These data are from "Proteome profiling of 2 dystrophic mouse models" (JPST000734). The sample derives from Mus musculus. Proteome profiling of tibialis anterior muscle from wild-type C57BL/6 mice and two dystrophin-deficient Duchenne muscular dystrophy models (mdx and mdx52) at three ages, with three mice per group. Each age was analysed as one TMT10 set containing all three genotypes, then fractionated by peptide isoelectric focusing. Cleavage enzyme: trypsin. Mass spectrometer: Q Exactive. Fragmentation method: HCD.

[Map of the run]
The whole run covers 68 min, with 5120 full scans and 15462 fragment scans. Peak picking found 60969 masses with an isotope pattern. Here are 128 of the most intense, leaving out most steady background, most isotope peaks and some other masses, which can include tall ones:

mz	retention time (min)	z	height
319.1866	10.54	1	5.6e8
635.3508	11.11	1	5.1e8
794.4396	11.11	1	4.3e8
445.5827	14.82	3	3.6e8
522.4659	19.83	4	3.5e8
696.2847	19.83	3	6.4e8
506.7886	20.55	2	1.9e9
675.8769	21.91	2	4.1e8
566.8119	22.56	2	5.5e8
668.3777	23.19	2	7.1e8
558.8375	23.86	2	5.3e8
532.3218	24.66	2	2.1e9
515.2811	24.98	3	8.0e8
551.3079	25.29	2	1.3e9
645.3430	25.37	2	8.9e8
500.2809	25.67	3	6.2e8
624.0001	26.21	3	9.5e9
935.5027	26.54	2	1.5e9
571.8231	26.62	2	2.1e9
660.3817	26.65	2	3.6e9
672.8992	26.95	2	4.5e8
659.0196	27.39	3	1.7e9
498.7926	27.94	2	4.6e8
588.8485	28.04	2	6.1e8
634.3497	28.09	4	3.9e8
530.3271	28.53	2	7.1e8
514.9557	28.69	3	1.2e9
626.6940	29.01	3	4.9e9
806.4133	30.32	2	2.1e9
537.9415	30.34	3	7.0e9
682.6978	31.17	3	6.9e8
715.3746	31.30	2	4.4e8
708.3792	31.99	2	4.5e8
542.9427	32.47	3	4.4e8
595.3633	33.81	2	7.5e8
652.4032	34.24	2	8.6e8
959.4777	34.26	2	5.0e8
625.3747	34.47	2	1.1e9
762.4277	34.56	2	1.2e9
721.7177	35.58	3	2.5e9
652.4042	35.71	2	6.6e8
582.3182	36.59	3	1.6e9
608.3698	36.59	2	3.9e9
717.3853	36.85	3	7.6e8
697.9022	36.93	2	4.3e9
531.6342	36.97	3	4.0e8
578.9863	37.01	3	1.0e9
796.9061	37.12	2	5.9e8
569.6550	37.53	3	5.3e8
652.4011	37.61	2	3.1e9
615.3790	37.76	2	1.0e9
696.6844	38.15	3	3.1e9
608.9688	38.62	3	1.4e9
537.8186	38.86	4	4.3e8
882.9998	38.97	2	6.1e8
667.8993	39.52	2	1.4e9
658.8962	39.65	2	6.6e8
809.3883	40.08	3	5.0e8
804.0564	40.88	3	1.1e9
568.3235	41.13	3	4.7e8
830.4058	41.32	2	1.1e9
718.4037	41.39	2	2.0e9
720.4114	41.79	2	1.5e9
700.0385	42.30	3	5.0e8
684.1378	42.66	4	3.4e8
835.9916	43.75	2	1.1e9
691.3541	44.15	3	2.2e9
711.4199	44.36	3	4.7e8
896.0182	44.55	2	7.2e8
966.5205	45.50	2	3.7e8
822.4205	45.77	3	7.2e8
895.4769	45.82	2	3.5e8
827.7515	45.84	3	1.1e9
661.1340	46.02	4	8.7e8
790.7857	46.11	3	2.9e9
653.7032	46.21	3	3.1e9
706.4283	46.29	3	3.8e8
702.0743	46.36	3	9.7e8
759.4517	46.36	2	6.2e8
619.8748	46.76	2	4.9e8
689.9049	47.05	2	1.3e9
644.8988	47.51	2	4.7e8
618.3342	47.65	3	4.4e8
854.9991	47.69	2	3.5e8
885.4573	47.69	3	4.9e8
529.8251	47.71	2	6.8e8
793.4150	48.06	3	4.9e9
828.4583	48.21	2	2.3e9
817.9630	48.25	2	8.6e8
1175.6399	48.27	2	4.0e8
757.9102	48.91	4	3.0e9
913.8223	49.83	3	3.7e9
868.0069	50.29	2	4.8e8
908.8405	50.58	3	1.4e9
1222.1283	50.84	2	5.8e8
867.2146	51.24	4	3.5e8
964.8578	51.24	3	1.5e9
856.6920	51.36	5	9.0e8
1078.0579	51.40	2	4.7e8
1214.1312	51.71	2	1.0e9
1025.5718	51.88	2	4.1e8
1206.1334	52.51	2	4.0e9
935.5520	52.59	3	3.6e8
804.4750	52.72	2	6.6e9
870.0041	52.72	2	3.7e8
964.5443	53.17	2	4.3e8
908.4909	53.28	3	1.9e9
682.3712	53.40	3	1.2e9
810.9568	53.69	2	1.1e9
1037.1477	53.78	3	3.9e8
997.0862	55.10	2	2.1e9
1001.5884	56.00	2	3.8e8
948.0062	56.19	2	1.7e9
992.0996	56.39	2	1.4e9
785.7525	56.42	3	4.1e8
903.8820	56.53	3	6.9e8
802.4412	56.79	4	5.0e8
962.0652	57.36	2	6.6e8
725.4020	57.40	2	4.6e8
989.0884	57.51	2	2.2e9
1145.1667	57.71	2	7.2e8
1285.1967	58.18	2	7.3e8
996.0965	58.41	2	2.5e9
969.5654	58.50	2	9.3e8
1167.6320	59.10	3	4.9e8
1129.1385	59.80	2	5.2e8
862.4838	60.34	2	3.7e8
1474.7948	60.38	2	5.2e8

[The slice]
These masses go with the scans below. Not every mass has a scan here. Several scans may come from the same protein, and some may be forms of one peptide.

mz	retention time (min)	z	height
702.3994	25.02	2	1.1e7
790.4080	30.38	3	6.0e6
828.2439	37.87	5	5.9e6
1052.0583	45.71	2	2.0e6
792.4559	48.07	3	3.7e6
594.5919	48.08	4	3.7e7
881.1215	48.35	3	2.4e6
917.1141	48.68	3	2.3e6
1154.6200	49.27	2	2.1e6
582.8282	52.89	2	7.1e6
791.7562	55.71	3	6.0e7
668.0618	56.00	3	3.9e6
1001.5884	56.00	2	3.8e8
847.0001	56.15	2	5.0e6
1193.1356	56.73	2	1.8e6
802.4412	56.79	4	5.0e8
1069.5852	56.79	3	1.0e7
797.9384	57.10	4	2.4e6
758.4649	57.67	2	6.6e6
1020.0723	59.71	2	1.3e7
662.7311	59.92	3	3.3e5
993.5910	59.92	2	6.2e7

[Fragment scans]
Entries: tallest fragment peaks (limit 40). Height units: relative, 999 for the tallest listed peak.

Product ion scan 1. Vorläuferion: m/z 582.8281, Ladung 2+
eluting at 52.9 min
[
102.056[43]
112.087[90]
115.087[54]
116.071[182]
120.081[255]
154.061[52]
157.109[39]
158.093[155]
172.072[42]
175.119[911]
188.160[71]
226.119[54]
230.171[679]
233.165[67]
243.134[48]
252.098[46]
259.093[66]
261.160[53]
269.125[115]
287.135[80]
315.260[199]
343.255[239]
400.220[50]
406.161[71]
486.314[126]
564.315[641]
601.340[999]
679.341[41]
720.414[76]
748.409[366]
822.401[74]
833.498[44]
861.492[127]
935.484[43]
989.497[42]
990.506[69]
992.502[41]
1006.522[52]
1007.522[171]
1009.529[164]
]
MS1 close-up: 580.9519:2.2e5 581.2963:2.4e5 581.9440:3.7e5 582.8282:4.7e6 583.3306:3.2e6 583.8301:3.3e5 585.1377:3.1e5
Leading candidate: (+229.16)-IE(+14.02)DFLER
Probability correct: 90%
Other possibilities: nothing close
Protein: Small ribosomal subunit protein uS4 (Rps9, Q6ZWN5)
Assignments: [(102.056, "immonium E"), (112.087, "immonium R-17"), (120.081, "immonium F"), (157.109, "y1-18"), (158.093, "y1-17"), (175.119, "y1"), (230.171, "whole tag"), (233.165, "internal FL-28"), (243.134, "internal LE"), (259.093, "internal E(+14.02)D"), (261.160, "internal FL"), (287.135, "y2-17"), (315.260, "a1"), (343.255, "b1"), (400.220, "y3-17"), (406.161, "internal E(+14.02)DF"), (486.314, "b2"), (564.315, "y4"), (601.340, "b3"), (679.341, "y5"), (720.414, "a4"), (748.409, "b4"), (822.401, "y6"), (833.498, "a5"), (861.492, "b5")]

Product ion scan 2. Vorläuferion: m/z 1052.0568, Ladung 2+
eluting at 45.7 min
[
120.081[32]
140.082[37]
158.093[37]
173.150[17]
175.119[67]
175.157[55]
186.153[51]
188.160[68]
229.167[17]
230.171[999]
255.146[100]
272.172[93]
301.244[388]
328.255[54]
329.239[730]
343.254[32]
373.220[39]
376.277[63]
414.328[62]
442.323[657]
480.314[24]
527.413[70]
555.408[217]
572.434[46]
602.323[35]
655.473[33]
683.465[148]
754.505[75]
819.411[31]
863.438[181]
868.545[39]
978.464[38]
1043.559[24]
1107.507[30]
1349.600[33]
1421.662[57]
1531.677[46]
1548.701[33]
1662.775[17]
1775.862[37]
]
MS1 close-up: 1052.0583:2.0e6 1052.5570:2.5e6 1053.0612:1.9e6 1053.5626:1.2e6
Leading candidate: (+229.16)-VLIQANQEDNFGTATPR
Probability correct: 99%
Other possibilities: nothing close
Protein: Nuclear pore complex protein Nup107 (Nup107, Q8BH74)
Assignments: [(120.081, "immonium F"), (158.093, "y1-17"), (175.119, "y1"), (230.171, "whole tag"), (255.146, "y2-17"), (272.172, "y2"), (301.244, "a1"), (329.239, "b1"), (373.220, "y3"), (414.328, "a2"), (442.323, "b2"), (527.413, "a3"), (555.408, "b3"), (602.323, "y6"), (655.473, "a4"), (683.465, "b4"), (754.505, "b5"), (863.438, "y8"), (868.545, "b6"), (978.464, "y9"), (1107.507, "y10"), (1349.600, "y12"), (1531.677, "y14-17"), (1548.701, "y14")]

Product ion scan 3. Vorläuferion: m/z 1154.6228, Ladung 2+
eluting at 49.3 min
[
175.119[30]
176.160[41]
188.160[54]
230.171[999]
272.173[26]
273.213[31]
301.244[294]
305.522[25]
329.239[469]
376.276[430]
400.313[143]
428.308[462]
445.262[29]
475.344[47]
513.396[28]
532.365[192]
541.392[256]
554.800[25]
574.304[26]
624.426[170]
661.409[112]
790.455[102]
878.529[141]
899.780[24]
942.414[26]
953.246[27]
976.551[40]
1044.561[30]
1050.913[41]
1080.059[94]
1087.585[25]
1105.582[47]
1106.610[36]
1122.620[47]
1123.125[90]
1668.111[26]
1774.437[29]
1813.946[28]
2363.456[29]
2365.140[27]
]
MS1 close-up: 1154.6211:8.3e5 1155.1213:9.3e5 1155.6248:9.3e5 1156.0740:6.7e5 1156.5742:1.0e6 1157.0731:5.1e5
Leading candidate: (+229.16)-VVLM(+15.99)QC(+57.02)NIESVEEGVK(+229.16)
Probability correct: 99%
Other possibilities: nothing close
Protein: Nuclear receptor-binding protein (Nrbp1, Q99J45)
Assignments: [(230.171, "whole tag"), (301.244, "a1"), (329.239, "b1"), (376.276, "y1"), (400.313, "a2"), (428.308, "b2"), (475.344, "y2"), (513.396, "a3"), (532.365, "y3"), (541.392, "b3"), (624.426, "b4-64"), (661.409, "y4"), (790.455, "y5"), (976.551, "y7"), (1087.585, "y8-18"), (1122.620, "precursor-64^2"), (1123.125, "precursor-64^2 M+1")]

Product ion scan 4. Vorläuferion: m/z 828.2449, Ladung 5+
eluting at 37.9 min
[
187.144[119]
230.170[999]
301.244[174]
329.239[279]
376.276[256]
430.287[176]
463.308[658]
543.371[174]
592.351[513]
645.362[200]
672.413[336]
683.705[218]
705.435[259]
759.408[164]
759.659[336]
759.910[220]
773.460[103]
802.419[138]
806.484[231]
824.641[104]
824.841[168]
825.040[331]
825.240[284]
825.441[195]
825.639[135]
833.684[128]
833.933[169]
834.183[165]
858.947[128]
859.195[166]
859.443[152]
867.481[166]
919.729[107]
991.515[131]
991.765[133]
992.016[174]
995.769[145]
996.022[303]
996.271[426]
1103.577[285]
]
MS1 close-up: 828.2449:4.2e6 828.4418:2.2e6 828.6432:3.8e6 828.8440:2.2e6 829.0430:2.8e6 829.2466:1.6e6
Leading candidate: (+229.16)-VTLETNTDC(+57.02)LK(+229.16)PEEDRNK(+229.16)ENQETLESK(+229.16)
Probability correct: 99%
Other possibilities: nothing close
Protein: STE20-like serine/threonine-protein kinase (Slk, O54988)
Assignments: [(230.170, "whole tag"), (301.244, "a1"), (329.239, "b1"), (376.276, "y1"), (430.287, "b2"), (463.308, "y2"), (543.371, "b3"), (592.351, "y3"), (645.362, "y12^3"), (672.413, "b4"), (683.705, "y13^3"), (705.435, "y4"), (773.460, "b5"), (806.484, "y5"), (824.641, "precursor-18^5"), (824.841, "precursor-17^5"), (825.040, "precursor-17^5 M+1"), (825.240, "precursor-17^5 M+2"), (825.441, "precursor-17^5 M+3"), (867.481, "b11^2"), (1103.577, "b8")]

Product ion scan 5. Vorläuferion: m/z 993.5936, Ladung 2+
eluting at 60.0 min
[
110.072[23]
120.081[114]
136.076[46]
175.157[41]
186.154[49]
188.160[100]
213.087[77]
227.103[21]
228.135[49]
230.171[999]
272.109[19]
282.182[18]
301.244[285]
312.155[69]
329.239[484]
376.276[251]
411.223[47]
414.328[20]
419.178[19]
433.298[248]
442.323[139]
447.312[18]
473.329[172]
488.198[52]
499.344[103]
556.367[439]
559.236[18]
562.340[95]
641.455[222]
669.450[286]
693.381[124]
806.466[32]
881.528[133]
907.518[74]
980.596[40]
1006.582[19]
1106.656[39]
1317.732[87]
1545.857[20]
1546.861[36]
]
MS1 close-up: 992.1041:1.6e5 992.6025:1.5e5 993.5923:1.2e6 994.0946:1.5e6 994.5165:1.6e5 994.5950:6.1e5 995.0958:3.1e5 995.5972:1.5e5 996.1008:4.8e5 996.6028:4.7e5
Leading candidate: (+229.16)-VIGGLPDVVTIMEGK(+229.16)
Probability correct: 99%
Other possibilities: nothing close
Protein: Myomesin 2 (Myom2, Q14BI5)
Assignments: [(213.087, "internal PD"), (228.135, "internal IGG"), (230.171, "whole tag"), (301.244, "a1"), (312.155, "internal PDV"), (329.239, "b1"), (376.276, "y1"), (411.223, "internal PDVV"), (414.328, "a2"), (433.298, "y2"), (442.323, "b2"), (499.344, "b3"), (556.367, "b4"), (562.340, "y3"), (641.455, "a5"), (669.450, "b5"), (693.381, "y4"), (806.466, "y5"), (881.528, "b7"), (907.518, "y6"), (980.596, "b8"), (1006.582, "y7"), (1317.732, "y10")]

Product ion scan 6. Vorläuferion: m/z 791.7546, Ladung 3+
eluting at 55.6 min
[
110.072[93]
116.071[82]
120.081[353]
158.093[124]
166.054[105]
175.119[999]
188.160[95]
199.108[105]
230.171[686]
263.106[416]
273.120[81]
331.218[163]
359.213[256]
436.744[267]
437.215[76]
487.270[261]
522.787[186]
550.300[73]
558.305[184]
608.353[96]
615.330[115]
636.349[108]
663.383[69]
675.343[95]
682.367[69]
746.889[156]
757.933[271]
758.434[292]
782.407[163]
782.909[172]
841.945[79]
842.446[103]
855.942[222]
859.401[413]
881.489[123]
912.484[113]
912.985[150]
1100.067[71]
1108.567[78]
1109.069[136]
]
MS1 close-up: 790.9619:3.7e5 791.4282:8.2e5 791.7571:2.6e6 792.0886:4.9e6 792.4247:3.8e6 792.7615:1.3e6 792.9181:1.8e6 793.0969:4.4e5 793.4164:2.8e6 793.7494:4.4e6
Leading candidate: (+229.16)-EQQEDFK(+229.16)EAFLLFDR
Probability correct: 99%
Other possibilities: nothing close
Protein: Myosin light chain 1/3, skeletal muscle isoform (Myl1, P05977)
Assignments: [(120.081, "immonium F"), (158.093, "y1-17"), (175.119, "y1"), (230.171, "whole tag"), (273.120, "y2-17"), (331.218, "a1"), (359.213, "b1"), (437.215, "y3"), (487.270, "b2"), (550.300, "y4"), (615.330, "b3"), (663.383, "y5"), (682.367, "b7^2"), (746.889, "b8^2"), (757.933, "y10^2"), (758.434, "y10^2 M+1"), (782.407, "b9^2"), (782.909, "b9^2 M+1"), (855.942, "b10^2"), (859.401, "b5"), (881.489, "y7"), (912.484, "b11^2"), (912.985, "b11^2 M+1"), (1100.067, "b14^2")]

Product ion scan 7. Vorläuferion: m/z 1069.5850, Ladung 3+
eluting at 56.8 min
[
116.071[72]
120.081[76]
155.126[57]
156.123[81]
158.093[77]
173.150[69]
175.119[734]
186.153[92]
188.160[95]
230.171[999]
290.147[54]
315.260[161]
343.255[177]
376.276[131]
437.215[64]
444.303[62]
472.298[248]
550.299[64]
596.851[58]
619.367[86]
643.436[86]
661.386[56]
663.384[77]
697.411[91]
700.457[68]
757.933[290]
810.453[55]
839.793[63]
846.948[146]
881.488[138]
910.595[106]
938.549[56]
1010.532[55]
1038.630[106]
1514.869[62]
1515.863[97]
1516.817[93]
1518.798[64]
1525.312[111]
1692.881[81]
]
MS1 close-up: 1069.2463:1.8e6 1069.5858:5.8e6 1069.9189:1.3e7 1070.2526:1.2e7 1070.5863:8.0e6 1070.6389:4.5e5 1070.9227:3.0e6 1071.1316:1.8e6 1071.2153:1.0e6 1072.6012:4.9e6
Relative to scan 6, the neutral mass is about 833.49 Da heavier. Recurring here: that scan's y1, y3, y4, y5, y7 and y10^2. Moved by the same mass, divided by the ion's charge: that scan's b5 to 1692.881 (b10 here), b14^2 to 1516.817 (b19^2 here).
Leading candidate: (+229.16)-IEFSK(+229.16)EQQEDFK(+229.16)EAFLLFDR
Probability correct: 99%
Other possibilities: nothing close
Protein: Myosin light chain 1/3, skeletal muscle isoform (Myl1, P05977)
Assignments: [(120.081, "immonium F"), (158.093, "y1-17"), (175.119, "y1"), (230.171, "whole tag"), (290.147, "y2"), (315.260, "a1"), (343.255, "b1"), (437.215, "y3"), (444.303, "a2"), (472.298, "b2"), (550.299, "y4"), (596.851, "b6^2"), (619.367, "b3"), (663.384, "y5"), (757.933, "y10^2"), (810.453, "y6"), (846.948, "b10^2"), (881.488, "y7"), (1010.532, "y8"), (1514.869, "y10"), (1515.863, "y10 M+1"), (1516.817, "b19^2"), (1692.881, "b10")]

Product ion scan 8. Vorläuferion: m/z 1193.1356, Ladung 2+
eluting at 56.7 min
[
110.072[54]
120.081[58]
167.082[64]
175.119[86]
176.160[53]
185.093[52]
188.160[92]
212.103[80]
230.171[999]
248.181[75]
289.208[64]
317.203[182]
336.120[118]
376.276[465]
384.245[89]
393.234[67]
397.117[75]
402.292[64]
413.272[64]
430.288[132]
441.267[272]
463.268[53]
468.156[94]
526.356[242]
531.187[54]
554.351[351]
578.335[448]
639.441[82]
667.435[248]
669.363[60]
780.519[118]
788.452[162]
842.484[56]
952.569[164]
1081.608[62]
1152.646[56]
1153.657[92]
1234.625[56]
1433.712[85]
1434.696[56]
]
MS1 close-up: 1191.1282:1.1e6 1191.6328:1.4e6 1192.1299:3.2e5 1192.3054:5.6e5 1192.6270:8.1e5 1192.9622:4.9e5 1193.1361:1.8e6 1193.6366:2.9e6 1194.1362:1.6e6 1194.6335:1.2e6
Leading candidate: (+229.16)-PGGLLLGDEAPNFE(+14.02)ANTTIGR
Probability correct: 35%
Other possibilities: anything else 65%
Protein: Peroxiredoxin-6 (Prdx6, O08709), if the peptide is right
Assignments: [(120.081, "immonium F"), (175.119, "y1"), (230.171, "whole tag"), (384.245, "b2"), (413.272, "a3"), (441.267, "b3"), (526.356, "a4"), (554.351, "b4"), (639.441, "a5"), (667.435, "b5"), (780.519, "b6"), (952.569, "b8"), (1081.608, "b9"), (1152.646, "b10"), (1433.712, "y13")]

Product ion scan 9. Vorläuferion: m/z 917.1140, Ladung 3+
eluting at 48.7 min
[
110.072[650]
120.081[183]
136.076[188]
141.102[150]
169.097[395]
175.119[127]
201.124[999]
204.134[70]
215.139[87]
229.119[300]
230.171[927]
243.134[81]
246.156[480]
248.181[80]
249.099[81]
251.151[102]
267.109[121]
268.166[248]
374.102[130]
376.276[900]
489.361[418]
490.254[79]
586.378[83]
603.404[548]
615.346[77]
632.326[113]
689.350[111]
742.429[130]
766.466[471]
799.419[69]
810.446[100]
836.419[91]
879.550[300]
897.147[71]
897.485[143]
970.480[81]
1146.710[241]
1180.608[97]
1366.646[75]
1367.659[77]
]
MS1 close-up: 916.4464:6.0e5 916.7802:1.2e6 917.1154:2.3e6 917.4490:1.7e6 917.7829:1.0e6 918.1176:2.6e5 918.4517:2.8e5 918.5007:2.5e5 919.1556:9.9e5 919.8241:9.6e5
Leading candidate: (+229.16)-MEAAGFTVSGADHPIC(+57.02)PVM(+15.99)LGDAR with an M+2 precursor
Probability correct: 70%
Other possibilities: (+229.16)-MEAAGFTVSGADHP(+15.99)IC(+57.02)PVMLGDAR with an M+2 precursor 5%; (+229.16)-MEAAGFTVSGADHPIC(+57.02)P(+15.99)VMLGDAR with an M+2 precursor 5%; anything else 20%
Localization is not certain.
Protein: 2-amino-3-ketobutyrate coenzyme A ligase, mitochondrial (Gcat, O88986)
Assignments (best match): [(110.072, "immonium H"), (120.081, "immonium F"), (175.119, "y1"), (230.171, "whole tag"), (246.156, "y2"), (490.254, "b2"), (632.326, "b4"), (689.350, "b5"), (810.446, "y8-64"), (836.419, "b6"), (970.480, "y9-64"), (1180.608, "y11-64"), (1366.646, "b12"), (1367.659, "b12 M+1")]

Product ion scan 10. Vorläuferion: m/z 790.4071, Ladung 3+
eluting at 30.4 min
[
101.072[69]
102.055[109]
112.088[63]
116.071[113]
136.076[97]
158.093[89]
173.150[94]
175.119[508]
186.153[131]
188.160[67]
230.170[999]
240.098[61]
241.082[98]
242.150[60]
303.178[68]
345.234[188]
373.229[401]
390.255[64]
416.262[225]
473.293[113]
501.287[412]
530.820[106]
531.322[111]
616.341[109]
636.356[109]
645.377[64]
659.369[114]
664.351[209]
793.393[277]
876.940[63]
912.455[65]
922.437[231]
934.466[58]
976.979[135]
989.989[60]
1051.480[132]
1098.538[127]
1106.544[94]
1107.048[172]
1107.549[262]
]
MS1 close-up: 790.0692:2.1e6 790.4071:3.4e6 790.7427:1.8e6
Leading candidate: (+229.16)-E(+14.02)QYEEEME(+14.02)AK(+229.16)AELQR
Probability correct: 80%
Other possibilities: anything else 20%
Protein: Myosin-6 (Myh6, Q02566), if the peptide is right
Assignments: [(101.072, "immonium Q"), (102.055, "immonium E"), (112.088, "immonium R-17"), (136.076, "immonium Y"), (158.093, "y1-17"), (175.119, "y1"), (230.170, "whole tag"), (242.150, "internal LQ"), (303.178, "y2"), (345.234, "a1"), (373.229, "b1"), (416.262, "y3"), (473.293, "a2"), (501.287, "b2"), (616.341, "y5"), (636.356, "a3"), (664.351, "b3"), (793.393, "b4"), (922.437, "b5"), (989.989, "y14-18^2"), (1051.480, "b6")]

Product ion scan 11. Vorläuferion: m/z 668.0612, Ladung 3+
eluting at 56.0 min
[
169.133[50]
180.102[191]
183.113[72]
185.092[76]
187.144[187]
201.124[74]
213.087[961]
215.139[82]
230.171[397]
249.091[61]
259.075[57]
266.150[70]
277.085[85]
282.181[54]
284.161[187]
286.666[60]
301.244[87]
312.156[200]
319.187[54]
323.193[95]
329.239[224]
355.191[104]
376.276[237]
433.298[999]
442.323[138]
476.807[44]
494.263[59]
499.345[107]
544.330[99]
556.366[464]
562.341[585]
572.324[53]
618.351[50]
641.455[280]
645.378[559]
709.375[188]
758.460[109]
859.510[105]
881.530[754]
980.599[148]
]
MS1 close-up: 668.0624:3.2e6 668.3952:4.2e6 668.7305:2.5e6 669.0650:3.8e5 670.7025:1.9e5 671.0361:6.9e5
Relative to scan 5, the neutral mass is about 15.99 Da heavier. The peaks in common include that scan's b2, b3, b4, b7, b8, y1, y2 and y3. Moved by the same mass: scan 5's y4 to 709.375.
Leading candidate: (+229.16)-VIGGLPDVVTIM(+15.99)EGK(+229.16)
Probability correct: 99%
Other possibilities: nothing close
Protein: Myomesin 2 (Myom2, Q14BI5)
Assignments: [(183.113, "internal VT-18"), (185.092, "internal PD-28"), (187.144, "internal TI-28"), (201.124, "internal VT"), (213.087, "internal PD"), (215.139, "internal TI"), (230.171, "whole tag"), (249.091, "internal M(+15.99)E-28"), (259.075, "internal M(+15.99)E-18"), (277.085, "internal M(+15.99)E"), (301.244, "a1"), (312.156, "internal PDV"), (323.193, "y4-64^2"), (329.239, "b1"), (355.191, "y4^2"), (376.276, "y1"), (433.298, "y2"), (442.323, "b2"), (499.345, "b3"), (544.330, "y3-18"), (556.366, "b4"), (562.341, "y3"), (645.378, "y4-64"), (709.375, "y4"), (758.460, "y5-64"), (859.510, "y6-64"), (881.530, "b7"), (980.599, "b8")]

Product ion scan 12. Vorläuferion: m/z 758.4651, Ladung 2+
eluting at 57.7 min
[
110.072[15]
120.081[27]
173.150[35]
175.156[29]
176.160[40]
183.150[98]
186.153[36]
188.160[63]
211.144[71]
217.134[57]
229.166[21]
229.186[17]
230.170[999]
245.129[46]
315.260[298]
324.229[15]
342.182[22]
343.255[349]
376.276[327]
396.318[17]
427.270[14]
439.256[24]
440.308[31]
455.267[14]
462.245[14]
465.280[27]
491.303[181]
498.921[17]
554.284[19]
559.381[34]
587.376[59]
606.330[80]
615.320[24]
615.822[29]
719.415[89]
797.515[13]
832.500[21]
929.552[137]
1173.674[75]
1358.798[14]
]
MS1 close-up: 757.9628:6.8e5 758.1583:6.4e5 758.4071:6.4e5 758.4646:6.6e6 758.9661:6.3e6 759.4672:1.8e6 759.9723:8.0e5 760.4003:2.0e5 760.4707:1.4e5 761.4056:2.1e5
Leading candidate: (+229.16)-LPFPIIDDK(+229.16)
Probability correct: 99%
Other possibilities: nothing close
Protein: Peroxiredoxin-6 (Prdx6, O08709)
Assignments: [(120.081, "immonium F"), (183.150, "internal PI-28"), (211.144, "internal PI"), (217.134, "internal PF-28"), (230.170, "whole tag"), (245.129, "internal PF"), (315.260, "a1"), (324.229, "internal PII"), (342.182, "internal PFP"), (343.255, "b1"), (376.276, "y1"), (439.256, "internal PIID"), (440.308, "b2"), (455.267, "internal PFPI"), (465.280, "y6^2"), (491.303, "y2"), (554.284, "internal PIIDD"), (559.381, "a3"), (587.376, "b3"), (606.330, "y3"), (719.415, "y4"), (797.515, "b5"), (832.500, "y5"), (929.552, "y6"), (1173.674, "y8")]

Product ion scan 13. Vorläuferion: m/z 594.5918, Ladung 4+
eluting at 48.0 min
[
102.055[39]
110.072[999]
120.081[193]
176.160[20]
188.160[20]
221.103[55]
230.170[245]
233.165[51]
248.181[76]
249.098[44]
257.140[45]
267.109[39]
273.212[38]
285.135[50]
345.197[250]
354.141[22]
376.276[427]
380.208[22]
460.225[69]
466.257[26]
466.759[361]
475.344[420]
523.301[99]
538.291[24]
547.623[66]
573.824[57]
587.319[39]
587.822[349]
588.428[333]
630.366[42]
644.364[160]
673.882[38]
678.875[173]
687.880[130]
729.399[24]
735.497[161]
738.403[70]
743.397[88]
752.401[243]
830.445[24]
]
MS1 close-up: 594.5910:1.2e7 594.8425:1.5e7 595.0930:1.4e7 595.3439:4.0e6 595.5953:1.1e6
Leading candidate: (+229.16)-N(+0.98)DK(+229.16)DIELSEHFLVK(+229.16)
Probability correct: 99%
Other possibilities: nothing close
Protein: Myomesin 2 (Myom2, Q14BI5)
Assignments: [(102.055, "immonium E"), (110.072, "immonium H"), (120.081, "immonium F"), (230.170, "whole tag"), (249.098, "internal EH-18"), (257.140, "internal HF-28"), (267.109, "internal EH"), (285.135, "internal HF"), (345.197, "b1"), (354.141, "internal SEH"), (376.276, "y1"), (460.225, "b2"), (466.759, "b4^2"), (475.344, "y2"), (523.301, "b5^2"), (547.623, "b10^3"), (587.822, "b6^2"), (588.428, "y3"), (644.364, "b7^2"), (678.875, "b8-18^2"), (687.880, "b8^2"), (735.497, "y4"), (743.397, "b9-18^2"), (752.401, "b9^2")]

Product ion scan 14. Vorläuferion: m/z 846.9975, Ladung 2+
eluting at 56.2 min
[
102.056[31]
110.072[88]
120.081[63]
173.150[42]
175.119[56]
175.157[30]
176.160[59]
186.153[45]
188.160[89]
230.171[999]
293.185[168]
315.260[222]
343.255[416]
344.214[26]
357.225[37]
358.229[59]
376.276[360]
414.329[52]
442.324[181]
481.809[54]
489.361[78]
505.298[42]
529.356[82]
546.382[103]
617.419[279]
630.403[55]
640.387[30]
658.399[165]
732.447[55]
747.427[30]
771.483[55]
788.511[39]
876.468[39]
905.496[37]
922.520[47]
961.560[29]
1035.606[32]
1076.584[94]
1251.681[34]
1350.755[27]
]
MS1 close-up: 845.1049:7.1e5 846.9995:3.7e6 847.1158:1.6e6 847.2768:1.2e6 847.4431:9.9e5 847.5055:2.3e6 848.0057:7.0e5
Leading candidate: (+229.16)-LVSELW(+3.99)DAGIK(+229.16)
Probability correct: 90%
Other possibilities: nothing close
Protein: Histidine--tRNA ligase, cytoplasmic (Hars1, Q61035)
Assignments: [(102.056, "immonium E"), (230.171, "whole tag"), (315.260, "a1"), (343.255, "b1"), (376.276, "y1"), (414.329, "a2"), (442.324, "b2"), (489.361, "y2"), (529.356, "b3"), (546.382, "y3"), (617.419, "y4"), (630.403, "a4"), (640.387, "b4-18"), (658.399, "b4"), (732.447, "y5"), (771.483, "b5"), (905.496, "y6-17"), (922.520, "y6"), (961.560, "b6"), (1035.606, "y7"), (1076.584, "b7"), (1251.681, "y9"), (1350.755, "y10")]

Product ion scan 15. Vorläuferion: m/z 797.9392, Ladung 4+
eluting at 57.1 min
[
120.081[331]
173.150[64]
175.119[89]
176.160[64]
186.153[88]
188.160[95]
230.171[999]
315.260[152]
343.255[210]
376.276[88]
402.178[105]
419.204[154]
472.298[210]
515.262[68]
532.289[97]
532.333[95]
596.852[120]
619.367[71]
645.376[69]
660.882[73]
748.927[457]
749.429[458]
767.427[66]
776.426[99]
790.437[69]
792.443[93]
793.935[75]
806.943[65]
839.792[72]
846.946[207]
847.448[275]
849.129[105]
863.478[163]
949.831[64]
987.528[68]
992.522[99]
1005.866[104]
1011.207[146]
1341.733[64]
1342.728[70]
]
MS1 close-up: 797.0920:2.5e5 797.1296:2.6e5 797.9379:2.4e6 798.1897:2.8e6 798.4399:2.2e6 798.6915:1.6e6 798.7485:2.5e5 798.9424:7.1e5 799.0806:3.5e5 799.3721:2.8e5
Relative to scan 7, the neutral mass is about 18.01 Da lighter. Shared peaks include scan 7's b1, b2, b3, b6^2, b10^2 and y1. Moved by the same mass: scan 7's y3 to 419.204, y4 to 532.289, y5 to 645.376, y6 to 792.443, y7 to 863.478.
Leading candidate: (+229.16)-IEFSK(+229.16)EQQEDFK(+229.16)EAFLLFD(-18.01)R
Probability correct: 90%
Other possibilities: nothing close
Protein: Myosin light chain 1/3, skeletal muscle isoform (Myl1, P05977)
Assignments: [(120.081, "immonium F"), (175.119, "y1"), (230.171, "whole tag"), (315.260, "a1"), (343.255, "b1"), (402.178, "y3-17"), (419.204, "y3"), (472.298, "b2"), (515.262, "y4-17"), (532.289, "y4"), (532.333, "b5^2"), (596.852, "b6^2"), (619.367, "b3"), (645.376, "y5"), (660.882, "b7^2"), (748.927, "y10^2"), (749.429, "y10^2 M+1"), (792.443, "y6"), (846.946, "b10^2"), (847.448, "b10^2 M+1"), (863.478, "y7"), (992.522, "y8")]

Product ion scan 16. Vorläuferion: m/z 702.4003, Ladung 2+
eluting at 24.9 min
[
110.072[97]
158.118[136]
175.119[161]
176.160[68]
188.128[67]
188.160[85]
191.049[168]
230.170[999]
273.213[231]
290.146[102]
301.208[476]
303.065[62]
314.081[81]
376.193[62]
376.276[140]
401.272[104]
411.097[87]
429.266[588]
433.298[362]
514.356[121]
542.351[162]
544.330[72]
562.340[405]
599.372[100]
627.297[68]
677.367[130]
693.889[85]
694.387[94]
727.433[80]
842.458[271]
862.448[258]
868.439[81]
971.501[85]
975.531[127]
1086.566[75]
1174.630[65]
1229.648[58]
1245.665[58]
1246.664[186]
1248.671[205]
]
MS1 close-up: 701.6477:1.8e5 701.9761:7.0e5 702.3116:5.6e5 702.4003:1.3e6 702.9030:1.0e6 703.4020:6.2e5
Leading candidate: (+229.16)-AQLGQDEGK(+229.16)
Probability correct: 99%
Other possibilities: nothing close
Protein: Histidine--tRNA ligase, cytoplasmic (Hars1, Q61035)
Assignments: [(230.170, "whole tag"), (273.213, "a1"), (301.208, "b1"), (376.276, "y1"), (401.272, "a2"), (429.266, "b2"), (433.298, "y2"), (514.356, "a3"), (542.351, "b3"), (544.330, "y3-18"), (562.340, "y3"), (599.372, "b4"), (677.367, "y4"), (693.889, "precursor-17^2"), (694.387, "precursor-17^2 M+1"), (727.433, "b5"), (842.458, "b6"), (862.448, "y6"), (971.501, "b7"), (975.531, "y7"), (1086.566, "y8-17")]

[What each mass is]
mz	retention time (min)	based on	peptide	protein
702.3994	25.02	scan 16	(+229.16)-AQLGQDEGK(+229.16)	Hars1
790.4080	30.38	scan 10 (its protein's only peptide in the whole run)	(+229.16)-E(+14.02)QYEEEME(+14.02)AK(+229.16)AELQR (uncertain)	Myh6, if the peptide is right (rests on one peptide)
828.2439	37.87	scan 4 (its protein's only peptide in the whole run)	(+229.16)-VTLETNTDC(+57.02)LK(+229.16)PEEDRNK(+229.16)ENQETLESK(+229.16)	Slk (rests on one peptide)
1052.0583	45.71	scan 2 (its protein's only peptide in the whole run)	(+229.16)-VLIQANQEDNFGTATPR	Nup107 (rests on one peptide)
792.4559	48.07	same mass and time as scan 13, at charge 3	(+229.16)-N(+0.98)DK(+229.16)DIELSEHFLVK(+229.16)	Myom2
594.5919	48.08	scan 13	(+229.16)-N(+0.98)DK(+229.16)DIELSEHFLVK(+229.16)	Myom2
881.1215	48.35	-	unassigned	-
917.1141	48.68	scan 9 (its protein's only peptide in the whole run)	(+229.16)-MEAAGFTVSGADHPIC(+57.02)PVM(+15.99)LGDAR with an M+2 precursor (site uncertain)	Gcat (rests on one peptide)
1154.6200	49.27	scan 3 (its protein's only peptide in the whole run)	(+229.16)-VVLM(+15.99)QC(+57.02)NIESVEEGVK(+229.16)	Nrbp1 (rests on one peptide)
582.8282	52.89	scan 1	(+229.16)-IE(+14.02)DFLER	Rps9
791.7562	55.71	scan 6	(+229.16)-EQQEDFK(+229.16)EAFLLFDR	Myl1
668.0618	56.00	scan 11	(+229.16)-VIGGLPDVVTIM(+15.99)EGK(+229.16)	Myom2
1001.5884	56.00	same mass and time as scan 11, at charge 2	(+229.16)-VIGGLPDVVTIM(+15.99)EGK(+229.16)	Myom2
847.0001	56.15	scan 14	(+229.16)-LVSELW(+3.99)DAGIK(+229.16)	Hars1
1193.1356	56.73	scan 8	(+229.16)-PGGLLLGDEAPNFE(+14.02)ANTTIGR (only a guess)	Prdx6, if the peptide is right
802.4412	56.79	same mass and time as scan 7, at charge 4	(+229.16)-IEFSK(+229.16)EQQEDFK(+229.16)EAFLLFDR	Myl1
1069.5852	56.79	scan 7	(+229.16)-IEFSK(+229.16)EQQEDFK(+229.16)EAFLLFDR	Myl1
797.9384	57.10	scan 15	(+229.16)-IEFSK(+229.16)EQQEDFK(+229.16)EAFLLFD(-18.01)R	Myl1
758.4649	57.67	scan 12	(+229.16)-LPFPIIDDK(+229.16)	Prdx6
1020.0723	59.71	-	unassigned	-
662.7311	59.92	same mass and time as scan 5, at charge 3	(+229.16)-VIGGLPDVVTIMEGK(+229.16)	Myom2
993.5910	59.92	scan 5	(+229.16)-VIGGLPDVVTIMEGK(+229.16)	Myom2

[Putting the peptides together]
- Scans 5, 11 and 13: 2 peptides of Myomesin 2 (Myom2, Q14BI5). These scans cover residues 1346-1360 and 1381-1394 of its 1463 residues.
- Scans 6, 7 and 15: 2 peptides of Myosin light chain 1/3, skeletal muscle isoform (Myl1, P05977). These scans cover residues 39-58 of its 188 residues.
- Scans 14 and 16: 2 peptides of Histidine--tRNA ligase, cytoplasmic (Hars1, Q61035). These scans cover residues 43-51 and 427-437 of its 509 residues.